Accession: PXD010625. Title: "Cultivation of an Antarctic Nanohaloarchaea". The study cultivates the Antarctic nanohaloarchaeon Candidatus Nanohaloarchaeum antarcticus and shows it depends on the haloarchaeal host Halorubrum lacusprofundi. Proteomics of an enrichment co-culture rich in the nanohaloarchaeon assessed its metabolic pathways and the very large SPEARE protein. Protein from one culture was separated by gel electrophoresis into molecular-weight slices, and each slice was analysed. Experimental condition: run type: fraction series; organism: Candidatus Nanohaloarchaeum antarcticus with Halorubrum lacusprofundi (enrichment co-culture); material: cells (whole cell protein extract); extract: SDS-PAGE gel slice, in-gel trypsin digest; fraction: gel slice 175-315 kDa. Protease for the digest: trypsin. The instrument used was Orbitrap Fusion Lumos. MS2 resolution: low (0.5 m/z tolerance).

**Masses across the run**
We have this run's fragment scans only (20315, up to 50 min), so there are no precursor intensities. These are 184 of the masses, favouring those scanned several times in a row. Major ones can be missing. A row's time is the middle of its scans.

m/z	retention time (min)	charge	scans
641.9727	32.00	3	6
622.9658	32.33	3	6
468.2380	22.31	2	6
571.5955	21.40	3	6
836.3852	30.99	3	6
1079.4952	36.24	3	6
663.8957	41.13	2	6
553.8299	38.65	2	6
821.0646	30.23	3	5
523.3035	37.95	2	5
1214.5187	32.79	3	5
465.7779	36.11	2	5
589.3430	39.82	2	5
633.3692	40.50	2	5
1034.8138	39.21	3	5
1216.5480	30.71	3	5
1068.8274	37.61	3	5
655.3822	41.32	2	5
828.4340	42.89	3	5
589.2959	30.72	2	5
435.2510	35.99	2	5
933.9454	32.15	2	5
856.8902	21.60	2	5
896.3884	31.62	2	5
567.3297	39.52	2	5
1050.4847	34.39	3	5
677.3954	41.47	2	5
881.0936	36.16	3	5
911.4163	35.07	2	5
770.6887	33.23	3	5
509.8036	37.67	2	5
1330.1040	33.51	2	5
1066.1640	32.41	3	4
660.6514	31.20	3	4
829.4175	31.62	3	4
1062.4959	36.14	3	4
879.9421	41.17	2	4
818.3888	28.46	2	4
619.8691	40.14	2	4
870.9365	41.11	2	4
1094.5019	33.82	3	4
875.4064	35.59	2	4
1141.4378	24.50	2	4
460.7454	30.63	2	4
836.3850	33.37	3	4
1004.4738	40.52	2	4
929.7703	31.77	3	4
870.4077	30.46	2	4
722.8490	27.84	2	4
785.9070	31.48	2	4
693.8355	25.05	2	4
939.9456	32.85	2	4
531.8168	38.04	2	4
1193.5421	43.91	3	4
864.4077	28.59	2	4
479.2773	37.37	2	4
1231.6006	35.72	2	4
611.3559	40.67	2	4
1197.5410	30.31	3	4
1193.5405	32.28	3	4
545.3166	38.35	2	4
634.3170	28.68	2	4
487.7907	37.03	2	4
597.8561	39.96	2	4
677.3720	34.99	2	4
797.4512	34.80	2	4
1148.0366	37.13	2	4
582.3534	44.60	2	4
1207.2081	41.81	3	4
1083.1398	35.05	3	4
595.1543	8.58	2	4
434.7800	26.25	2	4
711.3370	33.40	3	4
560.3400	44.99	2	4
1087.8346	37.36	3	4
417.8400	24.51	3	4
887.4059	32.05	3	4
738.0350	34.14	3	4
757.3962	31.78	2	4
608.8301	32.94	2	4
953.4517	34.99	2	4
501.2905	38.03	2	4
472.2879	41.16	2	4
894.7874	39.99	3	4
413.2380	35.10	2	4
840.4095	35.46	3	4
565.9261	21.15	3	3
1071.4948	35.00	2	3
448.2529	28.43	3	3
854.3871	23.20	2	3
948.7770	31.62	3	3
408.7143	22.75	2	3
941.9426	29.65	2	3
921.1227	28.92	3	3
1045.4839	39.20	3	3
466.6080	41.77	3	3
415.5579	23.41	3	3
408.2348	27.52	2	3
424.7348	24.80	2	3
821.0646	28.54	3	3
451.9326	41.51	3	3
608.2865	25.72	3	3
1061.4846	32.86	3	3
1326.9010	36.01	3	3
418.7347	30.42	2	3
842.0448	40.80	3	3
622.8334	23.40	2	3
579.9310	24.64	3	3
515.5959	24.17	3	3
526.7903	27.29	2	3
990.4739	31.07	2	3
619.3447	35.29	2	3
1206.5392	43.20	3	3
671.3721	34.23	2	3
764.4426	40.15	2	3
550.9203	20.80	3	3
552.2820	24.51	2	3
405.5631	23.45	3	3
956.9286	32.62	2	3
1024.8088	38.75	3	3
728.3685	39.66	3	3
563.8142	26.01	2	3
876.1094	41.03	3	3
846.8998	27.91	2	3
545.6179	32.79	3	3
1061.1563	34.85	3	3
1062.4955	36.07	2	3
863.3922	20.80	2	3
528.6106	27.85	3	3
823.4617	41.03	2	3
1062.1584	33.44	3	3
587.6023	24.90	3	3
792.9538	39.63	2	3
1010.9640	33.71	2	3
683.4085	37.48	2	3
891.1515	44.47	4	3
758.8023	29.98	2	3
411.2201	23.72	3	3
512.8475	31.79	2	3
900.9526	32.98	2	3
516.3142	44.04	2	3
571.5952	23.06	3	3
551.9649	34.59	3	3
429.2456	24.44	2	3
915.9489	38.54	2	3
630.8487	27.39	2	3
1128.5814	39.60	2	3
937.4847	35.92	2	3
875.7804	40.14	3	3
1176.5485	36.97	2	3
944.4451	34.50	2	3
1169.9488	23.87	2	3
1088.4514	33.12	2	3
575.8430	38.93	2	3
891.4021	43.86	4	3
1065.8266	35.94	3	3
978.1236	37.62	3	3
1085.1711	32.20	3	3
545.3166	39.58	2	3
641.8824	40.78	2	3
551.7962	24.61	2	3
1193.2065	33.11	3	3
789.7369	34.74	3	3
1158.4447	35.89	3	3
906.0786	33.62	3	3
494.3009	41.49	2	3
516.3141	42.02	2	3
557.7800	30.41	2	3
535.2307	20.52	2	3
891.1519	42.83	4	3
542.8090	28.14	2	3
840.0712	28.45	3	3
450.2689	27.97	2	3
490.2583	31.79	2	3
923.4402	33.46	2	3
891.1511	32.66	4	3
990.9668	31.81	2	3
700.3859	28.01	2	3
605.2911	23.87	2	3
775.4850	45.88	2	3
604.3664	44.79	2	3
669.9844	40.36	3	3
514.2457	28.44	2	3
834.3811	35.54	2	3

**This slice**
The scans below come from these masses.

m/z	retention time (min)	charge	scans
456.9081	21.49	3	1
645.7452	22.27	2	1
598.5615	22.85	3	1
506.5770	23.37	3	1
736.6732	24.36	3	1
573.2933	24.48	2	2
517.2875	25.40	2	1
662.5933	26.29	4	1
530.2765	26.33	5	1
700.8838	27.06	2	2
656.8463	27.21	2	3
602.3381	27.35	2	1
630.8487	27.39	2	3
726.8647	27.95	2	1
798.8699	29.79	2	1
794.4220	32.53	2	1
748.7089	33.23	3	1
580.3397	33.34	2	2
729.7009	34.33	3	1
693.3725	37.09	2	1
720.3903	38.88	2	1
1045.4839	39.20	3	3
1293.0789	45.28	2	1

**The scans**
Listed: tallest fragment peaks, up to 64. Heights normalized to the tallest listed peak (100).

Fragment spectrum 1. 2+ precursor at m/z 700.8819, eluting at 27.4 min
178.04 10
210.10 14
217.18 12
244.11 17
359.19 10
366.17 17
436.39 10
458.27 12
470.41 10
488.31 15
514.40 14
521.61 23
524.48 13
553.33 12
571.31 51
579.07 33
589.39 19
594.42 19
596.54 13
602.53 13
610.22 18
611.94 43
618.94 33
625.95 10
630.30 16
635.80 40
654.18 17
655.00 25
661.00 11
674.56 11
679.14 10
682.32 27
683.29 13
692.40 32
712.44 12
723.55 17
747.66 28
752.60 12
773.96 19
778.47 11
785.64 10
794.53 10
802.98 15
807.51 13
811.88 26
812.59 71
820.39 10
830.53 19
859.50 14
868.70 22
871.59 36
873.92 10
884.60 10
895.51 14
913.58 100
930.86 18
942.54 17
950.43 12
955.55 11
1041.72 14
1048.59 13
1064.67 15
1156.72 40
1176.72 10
Assignments:
514.40,y(4)
571.31,y(5) +G
812.59,y(7) +LQ
913.58,y(8) +T
1041.72,y(9) +K
521.61,y(9)^2
1156.72,y(10) +D
579.07,y(10)^2
635.80,y(11)^2 +L
488.31,b(4)
589.39,b(5) +T
830.53,b(7) +LQ
794.53,y(7)-H2O
470.41,b(4)-H2O
217.18,a(2)
859.50,a(8)
Best candidate: MLDKTLQGPIER (95%)

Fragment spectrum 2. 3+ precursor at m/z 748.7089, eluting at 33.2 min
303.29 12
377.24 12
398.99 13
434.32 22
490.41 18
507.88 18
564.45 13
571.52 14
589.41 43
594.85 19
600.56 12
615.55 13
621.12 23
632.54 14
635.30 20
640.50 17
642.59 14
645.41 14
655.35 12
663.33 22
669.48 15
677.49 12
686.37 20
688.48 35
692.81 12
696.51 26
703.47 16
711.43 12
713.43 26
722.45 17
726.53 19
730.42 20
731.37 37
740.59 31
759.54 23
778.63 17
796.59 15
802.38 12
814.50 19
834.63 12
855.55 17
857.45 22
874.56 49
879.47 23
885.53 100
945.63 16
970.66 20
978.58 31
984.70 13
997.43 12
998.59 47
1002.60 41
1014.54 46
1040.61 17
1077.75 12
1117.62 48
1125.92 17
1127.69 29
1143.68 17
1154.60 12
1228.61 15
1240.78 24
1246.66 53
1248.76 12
Assignments:
377.24,y(3) +SDR
490.41,y(4) +L
589.41,y(5) +V
688.48,y(6) +V
759.54,y(7) +A
874.56,y(8) +D
945.63,y(9) +A
1002.60,y(10) +G
1117.62,y(11) +D
1246.66,y(12) +E
713.43,b(6)
814.50,b(7) +T
885.53,b(8) +A
998.59,b(9) +I
1127.69,b(10) +E
564.45,b(10)^2
Best candidate: [+57.0215]-IREDAATAIEDGADAVVLSDR (35%) / IRED[+57.0215]AATAIEDGADAVVLSDR (20%) / IRE[+57.0215]DAATAIEDGADAVVLSDR (15%)
Same sequence; the site is what is uncertain.

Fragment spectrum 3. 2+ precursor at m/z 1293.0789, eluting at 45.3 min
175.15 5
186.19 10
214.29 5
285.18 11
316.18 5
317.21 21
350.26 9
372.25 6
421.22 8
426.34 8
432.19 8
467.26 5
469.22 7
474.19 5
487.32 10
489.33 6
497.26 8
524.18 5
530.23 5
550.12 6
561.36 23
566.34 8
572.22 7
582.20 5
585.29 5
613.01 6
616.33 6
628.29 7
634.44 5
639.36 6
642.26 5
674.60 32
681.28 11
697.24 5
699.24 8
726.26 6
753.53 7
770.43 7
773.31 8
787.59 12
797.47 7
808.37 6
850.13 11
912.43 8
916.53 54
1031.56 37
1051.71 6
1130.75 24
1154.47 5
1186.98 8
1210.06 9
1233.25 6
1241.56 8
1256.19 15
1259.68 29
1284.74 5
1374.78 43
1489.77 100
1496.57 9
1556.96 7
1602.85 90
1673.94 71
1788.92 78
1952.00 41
Assignments:
175.15,y(1) +R
317.21,y(3) +AA
432.19,y(4) +D
561.36,y(5) +E
674.60,y(6) +L
787.59,y(7) +L
916.53,y(8) +E
1031.56,y(9) +D
1130.75,y(10) +V
1259.68,y(11) +E
1374.78,y(12) +D
1489.77,y(13) +D
1602.85,y(14) +L
1673.94,y(15) +A
1788.92,y(16) +D
1952.00,y(17) +Y
214.29,b(2) +NV
285.18,b(3) +A
372.25,b(4) +S
487.32,b(5) +D
634.44,b(6) +F
797.47,b(7) +Y
912.43,b(8) +D
770.43,y(7)-NH3
469.22,b(5)-H2O
616.33,b(6)-H2O
186.19,a(2)
Best candidate: NVASDFYDALDDEVDELLEDAAR (99%)

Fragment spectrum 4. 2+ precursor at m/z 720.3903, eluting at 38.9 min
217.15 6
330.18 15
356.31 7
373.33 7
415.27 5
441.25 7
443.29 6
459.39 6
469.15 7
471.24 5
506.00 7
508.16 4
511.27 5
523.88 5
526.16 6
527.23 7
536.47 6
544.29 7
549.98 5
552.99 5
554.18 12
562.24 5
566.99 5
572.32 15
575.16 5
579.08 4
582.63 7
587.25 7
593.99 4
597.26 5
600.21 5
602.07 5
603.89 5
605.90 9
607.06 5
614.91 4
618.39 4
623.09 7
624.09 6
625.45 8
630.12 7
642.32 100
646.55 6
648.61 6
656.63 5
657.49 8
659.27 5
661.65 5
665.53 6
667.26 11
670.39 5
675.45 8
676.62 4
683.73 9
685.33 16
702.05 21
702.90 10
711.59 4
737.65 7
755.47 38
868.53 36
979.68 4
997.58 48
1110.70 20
Assignments:
373.33,y(3) +TPR
642.32,y(6) +PGD
755.47,y(7) +L
868.53,y(8) +L
997.58,y(9) +E
1110.70,y(10) +L
217.15,b(2) +TD
330.18,b(3) +L
443.29,b(4) +L
572.32,b(5) +E
685.33,b(6) +L
356.31,y(3)-NH3
471.24,y(4)-NH3
527.23,y(5)-H2O
554.18,b(5)-H2O
667.26,b(6)-H2O
415.27,a(4)
544.29,a(5)
657.49,a(6)
Best candidate: TDLLELLPGDTPR (99%)

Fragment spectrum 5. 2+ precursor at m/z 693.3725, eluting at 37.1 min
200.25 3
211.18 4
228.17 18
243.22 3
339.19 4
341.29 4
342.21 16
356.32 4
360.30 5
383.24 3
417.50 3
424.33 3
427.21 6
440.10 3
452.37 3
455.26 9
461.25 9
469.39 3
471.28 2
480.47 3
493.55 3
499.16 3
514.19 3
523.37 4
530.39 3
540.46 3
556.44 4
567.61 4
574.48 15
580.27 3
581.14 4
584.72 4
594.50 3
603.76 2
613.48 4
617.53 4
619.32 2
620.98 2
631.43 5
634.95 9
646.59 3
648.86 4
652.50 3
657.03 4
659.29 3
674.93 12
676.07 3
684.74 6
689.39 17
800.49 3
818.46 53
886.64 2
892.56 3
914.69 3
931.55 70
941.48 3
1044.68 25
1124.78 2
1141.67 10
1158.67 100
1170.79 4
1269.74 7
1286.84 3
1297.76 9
Assignments:
360.30,y(3) +GQR
461.25,y(4) +T
574.48,y(5) +L
689.39,y(6) +D
818.46,y(7) +E
931.55,y(8) +L
1044.68,y(9) +L
1158.67,y(10) +N
1286.84,y(11) +Q
228.17,b(2) +VQ
342.21,b(3) +N
455.26,b(4) +L
556.44,y(5)-H2O
800.49,y(7)-H2O
1141.67,y(10)-NH3
1269.74,y(11)-NH3
634.95,y(11)-H2O^2
211.18,b(2)-NH3
200.25,a(2)
540.46,a(5)
Best candidate: VQNLLEDLTGQR (99%)

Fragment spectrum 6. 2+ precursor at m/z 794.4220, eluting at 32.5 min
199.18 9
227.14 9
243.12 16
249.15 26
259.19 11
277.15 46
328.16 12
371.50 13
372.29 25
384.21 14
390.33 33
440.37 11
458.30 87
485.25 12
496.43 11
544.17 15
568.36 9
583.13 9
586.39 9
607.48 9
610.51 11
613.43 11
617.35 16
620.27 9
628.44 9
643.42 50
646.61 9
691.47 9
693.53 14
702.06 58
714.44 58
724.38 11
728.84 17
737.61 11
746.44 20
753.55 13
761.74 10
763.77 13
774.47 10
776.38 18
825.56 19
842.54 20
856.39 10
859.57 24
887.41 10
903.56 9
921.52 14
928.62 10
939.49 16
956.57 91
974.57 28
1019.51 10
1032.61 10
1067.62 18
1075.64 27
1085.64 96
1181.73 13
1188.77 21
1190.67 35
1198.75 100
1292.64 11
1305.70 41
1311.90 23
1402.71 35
Assignments:
458.30,y(4)
586.39,y(5) +Q
643.42,y(6) +G
714.44,y(7) +A
842.54,y(8) +Q
956.57,y(9) +N
1085.64,y(10) +E
1198.75,y(11) +L
1311.90,y(12) +I
277.15,b(2) +EF
390.33,b(3) +I
746.44,b(6) +LEN
440.37,y(4)-H2O
568.36,y(5)-H2O
1067.62,y(10)-H2O
259.19,b(2)-H2O
372.29,b(3)-H2O
485.25,b(4)-H2O
856.39,b(7)-H2O
249.15,a(2)
974.57,a(9)
Best candidate: EFILENQAGQPTLK (99%)

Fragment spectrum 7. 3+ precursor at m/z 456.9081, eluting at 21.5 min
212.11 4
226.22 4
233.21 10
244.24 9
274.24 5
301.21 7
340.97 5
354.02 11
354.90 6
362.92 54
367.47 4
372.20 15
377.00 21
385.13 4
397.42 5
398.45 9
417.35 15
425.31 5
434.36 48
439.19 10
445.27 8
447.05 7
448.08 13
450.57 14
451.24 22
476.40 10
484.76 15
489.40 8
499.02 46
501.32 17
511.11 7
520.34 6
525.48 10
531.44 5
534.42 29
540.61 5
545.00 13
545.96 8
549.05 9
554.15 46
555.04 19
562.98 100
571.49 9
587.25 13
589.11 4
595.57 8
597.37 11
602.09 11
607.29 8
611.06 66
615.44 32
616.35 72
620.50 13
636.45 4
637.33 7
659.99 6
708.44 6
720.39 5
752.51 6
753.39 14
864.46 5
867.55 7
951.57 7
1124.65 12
Assignments:
244.24,y(2) +PK
301.21,y(3) +G
372.20,y(4) +A
501.32,y(5) +E
616.35,y(6) +D
753.39,y(7) +H
951.57,y(9) +PT
476.40,y(9)^2
611.06,y(11)^2 +IR
417.35,b(3) +FIR
615.44,b(5) +PT
752.51,b(6) +H
377.00,b(6)^2
867.55,b(7) +D
434.36,b(7)^2
499.02,b(8)^2 +E
534.42,b(9)^2 +A
1124.65,b(10) +G
562.98,b(10)^2
226.22,y(2)-H2O
597.37,b(5)-H2O
425.31,b(7)-H2O^2
525.48,b(9)-H2O^2
233.21,a(2)
554.15,y(10)^2 or b(10)-H2O^2
Best candidate: FIRPTHDEAGPK picked at isotope +1 (99%)

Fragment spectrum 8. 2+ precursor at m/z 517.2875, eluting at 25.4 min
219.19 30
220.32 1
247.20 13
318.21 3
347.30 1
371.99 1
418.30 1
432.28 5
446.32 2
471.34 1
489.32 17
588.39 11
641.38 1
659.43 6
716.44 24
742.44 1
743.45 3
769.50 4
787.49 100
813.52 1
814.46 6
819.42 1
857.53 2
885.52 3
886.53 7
Assignments:
432.28,y(4)
489.32,y(5) +G
588.39,y(6) +V
659.43,y(7) +A
716.44,y(8) +G
787.49,y(9) +A
886.53,y(10) +V
247.20,b(2) +FV
446.32,b(5) +AGA
471.34,y(5)-H2O
641.38,y(7)-H2O
769.50,y(9)-H2O
219.19,a(2)
Best candidate: FVAGAVGPTSK (99%)

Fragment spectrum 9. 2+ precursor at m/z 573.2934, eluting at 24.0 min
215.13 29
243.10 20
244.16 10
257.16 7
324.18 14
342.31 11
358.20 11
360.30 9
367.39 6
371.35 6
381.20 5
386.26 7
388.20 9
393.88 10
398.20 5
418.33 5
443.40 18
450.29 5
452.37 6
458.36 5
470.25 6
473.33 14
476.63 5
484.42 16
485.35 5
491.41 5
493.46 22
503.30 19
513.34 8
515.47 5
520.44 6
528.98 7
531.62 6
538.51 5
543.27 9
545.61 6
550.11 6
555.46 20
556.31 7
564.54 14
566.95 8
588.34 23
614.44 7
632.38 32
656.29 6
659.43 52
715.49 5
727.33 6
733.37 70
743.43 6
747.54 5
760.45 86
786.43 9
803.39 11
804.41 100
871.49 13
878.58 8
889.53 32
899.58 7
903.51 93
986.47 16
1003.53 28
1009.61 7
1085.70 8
Assignments:
360.30,y(3) +NVK
473.33,y(4) +I
588.34,y(5) +D
659.43,y(6) +A
760.45,y(7) +T
889.53,y(8) +E
1003.53,y(9) +N
257.16,b(3) +AAN
386.26,b(4) +E
786.43,b(8)
342.31,y(3)-H2O
743.43,y(7)-NH3
871.49,y(8)-H2O
986.47,y(9)-NH3
493.46,y(9)-H2O^2
470.25,b(5)-NH3
656.29,b(7)-NH3
358.20,a(4)
564.54,precursor-H2O^2
Best candidate: AANETADINVK (99%)

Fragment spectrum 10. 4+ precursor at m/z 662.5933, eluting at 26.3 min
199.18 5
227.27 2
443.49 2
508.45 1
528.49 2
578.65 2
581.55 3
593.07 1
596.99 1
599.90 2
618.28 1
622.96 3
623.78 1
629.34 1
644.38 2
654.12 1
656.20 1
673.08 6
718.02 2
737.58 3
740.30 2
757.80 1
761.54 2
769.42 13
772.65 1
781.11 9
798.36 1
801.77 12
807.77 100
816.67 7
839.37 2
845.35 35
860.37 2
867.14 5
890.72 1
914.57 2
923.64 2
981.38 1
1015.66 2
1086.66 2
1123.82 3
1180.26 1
Assignments:
528.49,y(9)^2
673.08,y(11)^2 +C[+57.0215]E
737.58,y(12)^2 +E
781.11,y(13)^2 +S
816.67,y(14)^2 +A
867.14,y(15)^2 +T
769.42,y(20)^3
807.77,y(21)^3 +D
845.35,y(22)^3 +L
914.57,b(8)
199.18,a(2)
801.77,y(21)-H2O^3 or b(7)
Best candidate: LLDSTRDLTASEC[+57.0215]ETRPSTPIKR picked at isotope +1 (99%)

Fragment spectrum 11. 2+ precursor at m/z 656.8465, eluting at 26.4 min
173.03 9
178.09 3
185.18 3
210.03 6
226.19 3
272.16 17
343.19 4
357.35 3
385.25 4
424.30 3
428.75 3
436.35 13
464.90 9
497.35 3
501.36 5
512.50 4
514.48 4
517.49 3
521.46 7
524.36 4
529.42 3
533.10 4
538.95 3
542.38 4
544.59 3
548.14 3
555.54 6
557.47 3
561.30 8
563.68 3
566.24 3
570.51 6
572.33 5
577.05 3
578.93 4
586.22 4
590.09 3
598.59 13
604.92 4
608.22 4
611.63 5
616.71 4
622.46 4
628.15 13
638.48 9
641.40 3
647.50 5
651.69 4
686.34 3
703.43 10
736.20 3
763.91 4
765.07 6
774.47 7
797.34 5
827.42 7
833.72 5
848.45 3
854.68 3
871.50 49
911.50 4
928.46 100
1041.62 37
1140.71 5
Assignments:
517.49,y(4)
703.43,y(6) +GE
774.47,y(7) +A
871.50,y(8) +P
436.35,y(8)^2
928.46,y(9) +G
464.90,y(9)^2
1041.62,y(10) +I
1140.71,y(11) +V
173.03,b(2) +TA
272.16,b(3) +V
686.34,y(6)-NH3
911.50,y(9)-NH3
424.30,b(5)-H2O
357.35,a(4)
Best candidate: TAVIGPAGENEVR (99%)

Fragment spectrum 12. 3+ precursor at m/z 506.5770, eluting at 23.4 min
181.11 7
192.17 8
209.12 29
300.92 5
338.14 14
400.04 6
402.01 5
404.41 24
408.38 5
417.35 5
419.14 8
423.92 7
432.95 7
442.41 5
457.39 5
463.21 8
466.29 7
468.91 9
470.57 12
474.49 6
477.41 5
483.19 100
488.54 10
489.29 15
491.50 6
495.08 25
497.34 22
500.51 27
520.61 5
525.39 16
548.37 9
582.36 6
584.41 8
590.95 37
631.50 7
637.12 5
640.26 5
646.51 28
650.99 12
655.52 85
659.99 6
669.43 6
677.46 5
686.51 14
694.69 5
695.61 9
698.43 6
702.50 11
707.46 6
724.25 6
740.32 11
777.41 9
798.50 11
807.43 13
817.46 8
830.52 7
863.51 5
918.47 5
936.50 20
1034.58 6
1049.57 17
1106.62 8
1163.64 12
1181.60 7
Assignments:
408.38,y(4)
807.43,y(7) +NRE
936.50,y(8) +E
468.91,y(8)^2
1049.57,y(9) +I
525.39,y(9)^2
590.95,y(10)^2 +M
655.52,y(11)^2 +E
483.19,y(12)^3 +H
209.12,b(2) +AH
338.14,b(3) +E
582.36,b(5) +MI
584.41,b(10)^2
686.51,b(12)^2 +FG
918.47,y(8)-H2O
646.51,y(11)-H2O^2
677.46,b(12)-H2O^2
181.11,a(2)
404.41,y(7)^2 or b(7)-H2O^2
500.51,precursor-H2O^3
Best candidate: AHEMIENREGFGK (99%)

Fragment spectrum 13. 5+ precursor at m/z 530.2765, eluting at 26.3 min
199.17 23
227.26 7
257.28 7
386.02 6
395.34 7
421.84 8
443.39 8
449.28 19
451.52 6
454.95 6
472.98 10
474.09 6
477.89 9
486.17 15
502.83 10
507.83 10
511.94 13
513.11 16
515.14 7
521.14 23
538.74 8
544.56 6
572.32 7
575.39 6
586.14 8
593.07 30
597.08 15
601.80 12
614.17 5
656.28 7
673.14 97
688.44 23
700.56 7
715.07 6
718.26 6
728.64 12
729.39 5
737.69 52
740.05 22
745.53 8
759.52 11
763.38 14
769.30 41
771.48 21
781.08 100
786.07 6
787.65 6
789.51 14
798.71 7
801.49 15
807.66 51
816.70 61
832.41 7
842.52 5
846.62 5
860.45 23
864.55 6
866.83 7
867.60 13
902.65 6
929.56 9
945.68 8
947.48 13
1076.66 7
Assignments:
257.28,y(4)^2
477.89,y(8)^2
593.07,y(10)^2 +ET
673.14,y(11)^2 +C[+57.0215]
737.69,y(12)^2 +E
781.08,y(13)^2 +S
521.14,y(13)^3
816.70,y(14)^2 +A
740.05,y(19)^3
769.30,y(20)^3 +S
807.66,y(21)^3 +D
227.26,b(2) +LL
801.49,b(7)
199.17,a(2)
Best candidate: LLDSTRDLTASEC[+57.0215]ETRPSTPIKR picked at isotope +1 (99%)

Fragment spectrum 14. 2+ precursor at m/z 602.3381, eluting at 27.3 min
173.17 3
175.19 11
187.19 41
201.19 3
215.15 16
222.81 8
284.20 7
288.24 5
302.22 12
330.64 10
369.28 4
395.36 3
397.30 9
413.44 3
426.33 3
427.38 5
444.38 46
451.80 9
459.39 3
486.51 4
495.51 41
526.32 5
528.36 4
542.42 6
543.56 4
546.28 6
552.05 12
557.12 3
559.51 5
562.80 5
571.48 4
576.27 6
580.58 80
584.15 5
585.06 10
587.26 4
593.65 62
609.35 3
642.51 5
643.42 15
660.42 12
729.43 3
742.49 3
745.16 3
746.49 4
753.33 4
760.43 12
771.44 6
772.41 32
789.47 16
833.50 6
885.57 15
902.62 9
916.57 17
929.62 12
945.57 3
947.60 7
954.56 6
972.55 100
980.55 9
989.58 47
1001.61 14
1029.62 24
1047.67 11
Assignments:
175.19,y(1) +R
288.24,y(2) +L
444.38,y(3) +R
559.51,y(4) +D
660.42,y(5) +T
330.64,y(5)^2
789.47,y(6) +E
395.36,y(6)^2
902.62,y(7) +I
451.80,y(7)^2
989.58,y(8) +S
495.51,y(8)^2
552.05,y(9)^2 +I
215.15,b(2) +TI
302.22,b(3) +S
760.43,b(7)
916.57,b(8) +R
1029.62,b(9) +L
426.33,y(3)-H2O
427.38,y(3)-NH3
542.42,y(4)-NH3
642.51,y(5)-H2O
643.42,y(5)-NH3
771.44,y(6)-H2O
772.41,y(6)-NH3
885.57,y(7)-NH3
972.55,y(8)-NH3
284.20,b(3)-H2O
397.30,b(4)-H2O
526.32,b(5)-H2O
742.49,b(7)-H2O
187.19,a(2)
1001.61,a(9)
593.65,precursor-H2O^2
Best candidate: TISIETDRLR (99%)

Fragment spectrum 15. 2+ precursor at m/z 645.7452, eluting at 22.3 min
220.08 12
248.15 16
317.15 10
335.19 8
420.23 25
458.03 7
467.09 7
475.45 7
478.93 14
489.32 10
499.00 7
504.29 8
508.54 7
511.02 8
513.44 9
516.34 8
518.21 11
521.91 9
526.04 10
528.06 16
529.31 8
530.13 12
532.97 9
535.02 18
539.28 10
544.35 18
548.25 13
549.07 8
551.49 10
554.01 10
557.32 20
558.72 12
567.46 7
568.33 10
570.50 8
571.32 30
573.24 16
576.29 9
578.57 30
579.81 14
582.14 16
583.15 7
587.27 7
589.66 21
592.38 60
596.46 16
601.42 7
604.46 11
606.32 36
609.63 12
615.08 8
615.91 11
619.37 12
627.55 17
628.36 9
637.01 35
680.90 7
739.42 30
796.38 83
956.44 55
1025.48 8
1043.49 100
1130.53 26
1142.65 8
Assignments:
420.23,y(4)
592.38,y(6) +GD
739.42,y(7) +F
796.38,y(8) +G
956.44,y(9) +C[+57.0215]
478.93,y(9)^2
1043.49,y(10) +S
1130.53,y(11) +S
248.15,b(2) +C[+57.0215]S
335.19,b(3) +S
1025.48,y(10)-H2O
317.15,b(3)-H2O
220.08,a(2)
467.09,a(4)
637.01,precursor-H2O^2
Best candidate: C[+57.0215]SSC[+57.0215]GFGDSASR (99%)

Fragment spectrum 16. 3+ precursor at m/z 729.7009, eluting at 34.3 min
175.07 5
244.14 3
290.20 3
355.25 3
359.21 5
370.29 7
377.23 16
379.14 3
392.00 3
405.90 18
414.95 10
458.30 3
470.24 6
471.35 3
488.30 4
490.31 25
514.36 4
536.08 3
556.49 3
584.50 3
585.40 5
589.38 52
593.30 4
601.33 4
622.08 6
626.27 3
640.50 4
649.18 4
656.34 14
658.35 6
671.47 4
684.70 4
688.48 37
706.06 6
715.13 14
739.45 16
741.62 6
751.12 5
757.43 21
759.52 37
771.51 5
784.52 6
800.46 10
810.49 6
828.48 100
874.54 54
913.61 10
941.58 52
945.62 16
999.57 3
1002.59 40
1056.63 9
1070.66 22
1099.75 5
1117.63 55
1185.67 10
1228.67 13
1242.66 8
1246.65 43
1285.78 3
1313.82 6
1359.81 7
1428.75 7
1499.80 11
Assignments:
175.07,y(1) +R
290.20,y(2) +D
377.23,y(3) +S
490.31,y(4) +L
589.38,y(5) +V
688.48,y(6) +V
759.52,y(7) +A
874.54,y(8) +D
945.62,y(9) +A
1002.59,y(10) +G
1117.63,y(11) +D
1246.65,y(12) +E
1359.81,y(13) +I
514.36,b(4)
585.40,b(5) +A
656.34,b(6) +A
757.43,b(7) +T
828.48,b(8) +A
414.95,b(8)^2
941.58,b(9) +I
1070.66,b(10) +E
536.08,b(10)^2
1185.67,b(11) +D
593.30,b(11)^2
1242.66,b(12) +G
622.08,b(12)^2
1313.82,b(13) +A
1428.75,b(14) +D
715.13,b(14)^2
1499.80,b(15) +A
359.21,y(3)-H2O
1228.67,y(12)-H2O
739.45,b(7)-H2O
810.49,b(8)-H2O
405.90,b(8)-H2O^2
584.50,b(11)-H2O^2
706.06,b(14)-H2O^2
913.61,a(9)
Best candidate: IREDAATAIEDGADAVVLSDR (99%)

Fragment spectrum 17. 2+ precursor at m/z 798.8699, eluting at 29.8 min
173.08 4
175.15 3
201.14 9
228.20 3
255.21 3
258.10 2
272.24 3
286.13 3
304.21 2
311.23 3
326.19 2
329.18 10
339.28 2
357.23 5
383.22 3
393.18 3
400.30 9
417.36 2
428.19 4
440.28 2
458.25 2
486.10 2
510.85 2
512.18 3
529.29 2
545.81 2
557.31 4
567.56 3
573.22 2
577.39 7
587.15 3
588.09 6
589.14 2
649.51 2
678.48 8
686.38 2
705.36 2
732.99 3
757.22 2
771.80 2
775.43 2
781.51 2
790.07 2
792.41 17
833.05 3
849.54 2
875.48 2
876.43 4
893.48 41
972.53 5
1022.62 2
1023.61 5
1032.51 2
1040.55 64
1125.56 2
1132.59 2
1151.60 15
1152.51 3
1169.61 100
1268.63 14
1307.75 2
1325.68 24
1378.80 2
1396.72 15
Assignments:
175.15,y(1) +R
304.21,y(2) +E
417.36,y(3) +L
577.39,y(4) +C[+57.0215]
678.48,y(5) +T
792.41,y(6) +N
893.48,y(7) +T
1040.55,y(8) +F
1169.61,y(9) +E
1268.63,y(10) +V
1325.68,y(11) +G
1396.72,y(12) +A
201.14,b(2) +AE
272.24,b(3) +A
329.18,b(4) +G
428.19,b(5) +V
557.31,b(6) +E
286.13,y(2)-H2O
775.43,y(6)-NH3
875.48,y(7)-H2O
876.43,y(7)-NH3
1022.62,y(8)-H2O
1023.61,y(8)-NH3
1151.60,y(9)-H2O
1307.75,y(11)-H2O
255.21,b(3)-NH3
311.23,b(4)-H2O
686.38,b(7)-H2O
173.08,a(2)
400.30,a(5) or y(3)-NH3
790.07,precursor-H2O^2
Best candidate: AEAGVEFTNTC[+57.0215]LER (99%)

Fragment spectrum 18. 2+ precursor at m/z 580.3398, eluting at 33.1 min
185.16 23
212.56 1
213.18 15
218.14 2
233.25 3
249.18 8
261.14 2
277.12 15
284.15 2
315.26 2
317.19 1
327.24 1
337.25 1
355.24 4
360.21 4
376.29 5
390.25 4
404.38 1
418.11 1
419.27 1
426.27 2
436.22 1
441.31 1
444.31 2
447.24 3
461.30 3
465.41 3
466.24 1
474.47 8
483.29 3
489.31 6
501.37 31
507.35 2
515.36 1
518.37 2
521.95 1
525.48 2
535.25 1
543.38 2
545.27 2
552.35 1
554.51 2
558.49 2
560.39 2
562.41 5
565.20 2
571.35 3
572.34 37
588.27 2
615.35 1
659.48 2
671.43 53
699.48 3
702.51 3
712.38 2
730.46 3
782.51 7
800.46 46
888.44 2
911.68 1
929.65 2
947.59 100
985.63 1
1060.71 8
Assignments:
501.37,y(5)
572.34,y(6) +A
671.43,y(7) +V
800.46,y(8) +E
947.59,y(9) +F
474.47,y(9)^2
1060.71,y(10) +L
213.18,b(2) +VL
360.21,b(3) +F
489.31,b(4) +E
588.27,b(5) +V
483.29,y(5)-H2O
782.51,y(8)-H2O
465.41,y(9)-H2O^2
185.16,a(2)
461.30,a(4)
560.39,a(5)
Best candidate: VLFEVAPSVAK (99%)

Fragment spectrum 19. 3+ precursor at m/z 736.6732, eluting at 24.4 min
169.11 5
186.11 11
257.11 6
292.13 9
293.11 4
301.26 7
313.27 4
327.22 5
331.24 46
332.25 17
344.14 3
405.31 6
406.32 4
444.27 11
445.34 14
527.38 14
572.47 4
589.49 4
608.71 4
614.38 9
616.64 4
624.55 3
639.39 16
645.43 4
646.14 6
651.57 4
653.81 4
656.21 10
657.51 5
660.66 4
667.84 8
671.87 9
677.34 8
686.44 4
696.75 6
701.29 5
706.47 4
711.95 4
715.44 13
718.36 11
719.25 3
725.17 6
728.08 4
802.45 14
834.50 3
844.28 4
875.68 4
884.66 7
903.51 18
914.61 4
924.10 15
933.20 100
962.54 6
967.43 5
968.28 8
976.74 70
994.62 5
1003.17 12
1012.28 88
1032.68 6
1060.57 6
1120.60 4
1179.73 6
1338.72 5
Assignments:
301.26,y(3) +GPK
527.38,y(5) +PE
614.38,y(6) +S
715.44,y(7) +T
802.45,y(8) +S
903.51,y(9) +T
1032.68,y(10) +E
1179.73,y(11) +F
884.66,y(16)^2
933.20,y(17)^2 +P
976.74,y(18)^2 +S
1012.28,y(19)^2 +A
186.11,b(2) +GQ
257.11,b(3) +A
344.14,b(4) +S
914.61,b(9)
924.10,y(17)-H2O^2
1003.17,y(19)-H2O^2
169.11,b(2)-NH3
327.22,b(4)-NH3
Best candidate: GQASPTSREDFETSTSPEGPK (99%)

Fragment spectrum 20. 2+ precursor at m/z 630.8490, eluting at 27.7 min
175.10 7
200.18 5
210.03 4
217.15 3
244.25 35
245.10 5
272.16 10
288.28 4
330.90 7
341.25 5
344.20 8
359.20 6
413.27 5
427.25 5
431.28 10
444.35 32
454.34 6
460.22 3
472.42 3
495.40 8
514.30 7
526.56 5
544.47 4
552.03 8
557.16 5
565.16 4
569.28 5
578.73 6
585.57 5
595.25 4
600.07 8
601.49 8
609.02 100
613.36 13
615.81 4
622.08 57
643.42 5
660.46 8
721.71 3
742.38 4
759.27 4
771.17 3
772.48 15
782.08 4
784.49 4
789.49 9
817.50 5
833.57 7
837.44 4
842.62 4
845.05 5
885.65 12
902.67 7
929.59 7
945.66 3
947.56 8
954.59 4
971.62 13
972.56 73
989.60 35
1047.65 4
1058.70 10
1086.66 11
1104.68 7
Compared with scan 14, the neutral mass is about 57.02 Da heavier. The peaks in common include that scan's y(3), y(5), y(5)^2, y(6), y(7), y(8), y(8)^2 and y(9)^2. Moved by the same mass: that scan's b(2) to 272.16, b(3) to 359.20, b(7) to 817.50, b(9) to 1086.66.
Assignments:
175.10,y(1) +R
288.28,y(2) +L
444.35,y(3) +R
660.46,y(5) +TD
330.90,y(5)^2
789.49,y(6) +E
902.67,y(7) +I
989.60,y(8) +S
495.40,y(8)^2
552.03,y(9)^2 +I
272.16,b(2) +[+57.0215]-TI
359.20,b(3) +S
472.42,b(4) +I
601.49,b(5) +E
817.50,b(7) +TD
1086.66,b(9) +RL
427.25,y(3)-NH3
643.42,y(5)-NH3
772.48,y(6)-NH3
885.65,y(7)-NH3
971.62,y(8)-H2O
972.56,y(8)-NH3
341.25,b(3)-H2O
454.34,b(4)-H2O
244.25,a(2)
1058.70,a(9)
622.08,precursor-H2O^2
Best candidate: [+57.0215]-TISIETDRLR (85%)

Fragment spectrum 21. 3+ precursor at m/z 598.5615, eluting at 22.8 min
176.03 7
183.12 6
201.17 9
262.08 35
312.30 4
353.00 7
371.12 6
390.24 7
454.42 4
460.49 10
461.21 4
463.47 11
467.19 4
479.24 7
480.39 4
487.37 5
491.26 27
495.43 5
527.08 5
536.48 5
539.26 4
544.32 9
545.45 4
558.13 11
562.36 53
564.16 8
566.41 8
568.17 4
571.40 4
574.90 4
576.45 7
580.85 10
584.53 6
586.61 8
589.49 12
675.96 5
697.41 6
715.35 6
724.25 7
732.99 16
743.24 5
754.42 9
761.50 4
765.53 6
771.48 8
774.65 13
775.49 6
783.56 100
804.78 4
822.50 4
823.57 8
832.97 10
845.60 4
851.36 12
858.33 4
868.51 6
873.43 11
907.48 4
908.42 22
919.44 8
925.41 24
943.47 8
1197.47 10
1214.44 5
Assignments: none
Best candidate: no confident match

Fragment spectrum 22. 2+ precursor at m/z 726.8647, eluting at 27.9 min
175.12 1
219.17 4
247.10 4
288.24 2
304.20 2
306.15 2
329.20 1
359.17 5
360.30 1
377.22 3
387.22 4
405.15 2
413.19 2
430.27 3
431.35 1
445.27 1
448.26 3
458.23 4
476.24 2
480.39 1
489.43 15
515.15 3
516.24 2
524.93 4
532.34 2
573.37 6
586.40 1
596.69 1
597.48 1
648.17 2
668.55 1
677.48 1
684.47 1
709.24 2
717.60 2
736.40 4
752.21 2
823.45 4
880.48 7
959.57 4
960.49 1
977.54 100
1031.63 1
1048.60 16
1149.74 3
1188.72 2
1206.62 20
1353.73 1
Assignments:
445.27,y(4)
736.40,y(7) +YGA
823.45,y(8) +S
977.54,y(10) +PG
489.43,y(10)^2
1048.60,y(11) +A
524.93,y(11)^2
1149.74,y(12) +T
1206.62,y(13) +G
247.10,b(2) +VF
304.20,b(3) +G
717.60,b(8)
959.57,y(10)-H2O
387.22,b(4)-H2O
458.23,b(5)-H2O
219.17,a(2)
377.22,a(4)
448.26,a(5)
Best candidate: VFGTAPGSYGAGVNR (99%)

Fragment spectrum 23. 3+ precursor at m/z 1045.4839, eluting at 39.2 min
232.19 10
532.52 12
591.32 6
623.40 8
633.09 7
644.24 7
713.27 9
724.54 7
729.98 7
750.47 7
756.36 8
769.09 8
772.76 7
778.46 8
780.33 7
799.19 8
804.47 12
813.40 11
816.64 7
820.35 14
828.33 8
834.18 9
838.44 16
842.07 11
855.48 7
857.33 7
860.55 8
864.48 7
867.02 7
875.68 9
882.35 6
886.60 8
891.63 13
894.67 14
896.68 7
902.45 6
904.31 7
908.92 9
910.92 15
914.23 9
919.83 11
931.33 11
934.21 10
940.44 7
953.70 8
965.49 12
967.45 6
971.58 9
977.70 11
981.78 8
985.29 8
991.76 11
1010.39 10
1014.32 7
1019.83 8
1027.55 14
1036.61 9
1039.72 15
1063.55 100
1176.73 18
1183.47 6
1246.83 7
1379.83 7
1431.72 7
Assignments:
232.19,y(2) +GR
623.40,y(5) +YID
724.54,y(6) +T
838.44,y(7) +N
1063.55,y(9) +PQ
532.52,y(9)^2
1176.73,y(10) +L
991.76,y(17)^2
1036.61,b(19)^2
644.24,b(7)-H2O
1027.55,b(19)-H2O^2
820.35,b(15)^2 or y(7)-H2O
1039.72,precursor-H2O^3
Best candidate: GADALAYLYNTQQDDDGFLPQNTYIDGR (90%)

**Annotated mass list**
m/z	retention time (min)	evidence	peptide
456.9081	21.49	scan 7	FIRPTHDEAGPK picked at isotope +1
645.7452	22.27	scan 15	C[+57.0215]SSC[+57.0215]GFGDSASR
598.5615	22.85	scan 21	unassigned
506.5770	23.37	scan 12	AHEMIENREGFGK
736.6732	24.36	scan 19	GQASPTSREDFETSTSPEGPK
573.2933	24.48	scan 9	AANETADINVK
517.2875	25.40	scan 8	FVAGAVGPTSK
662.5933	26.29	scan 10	LLDSTRDLTASEC[+57.0215]ETRPSTPIKR picked at isotope +1
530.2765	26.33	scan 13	LLDSTRDLTASEC[+57.0215]ETRPSTPIKR picked at isotope +1
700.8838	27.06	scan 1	MLDKTLQGPIER
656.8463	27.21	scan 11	TAVIGPAGENEVR
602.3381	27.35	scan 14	TISIETDRLR
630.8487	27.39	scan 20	[+57.0215]-TISIETDRLR
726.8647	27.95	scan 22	VFGTAPGSYGAGVNR
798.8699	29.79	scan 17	AEAGVEFTNTC[+57.0215]LER
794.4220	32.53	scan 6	EFILENQAGQPTLK
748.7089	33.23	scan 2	[+57.0215]-IREDAATAIEDGADAVVLSDR (only a guess)
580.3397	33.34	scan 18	VLFEVAPSVAK
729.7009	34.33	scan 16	IREDAATAIEDGADAVVLSDR
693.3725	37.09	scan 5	VQNLLEDLTGQR
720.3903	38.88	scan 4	TDLLELLPGDTPR
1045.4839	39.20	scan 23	GADALAYLYNTQQDDDGFLPQNTYIDGR
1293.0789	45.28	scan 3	NVASDFYDALDDEVDELLEDAAR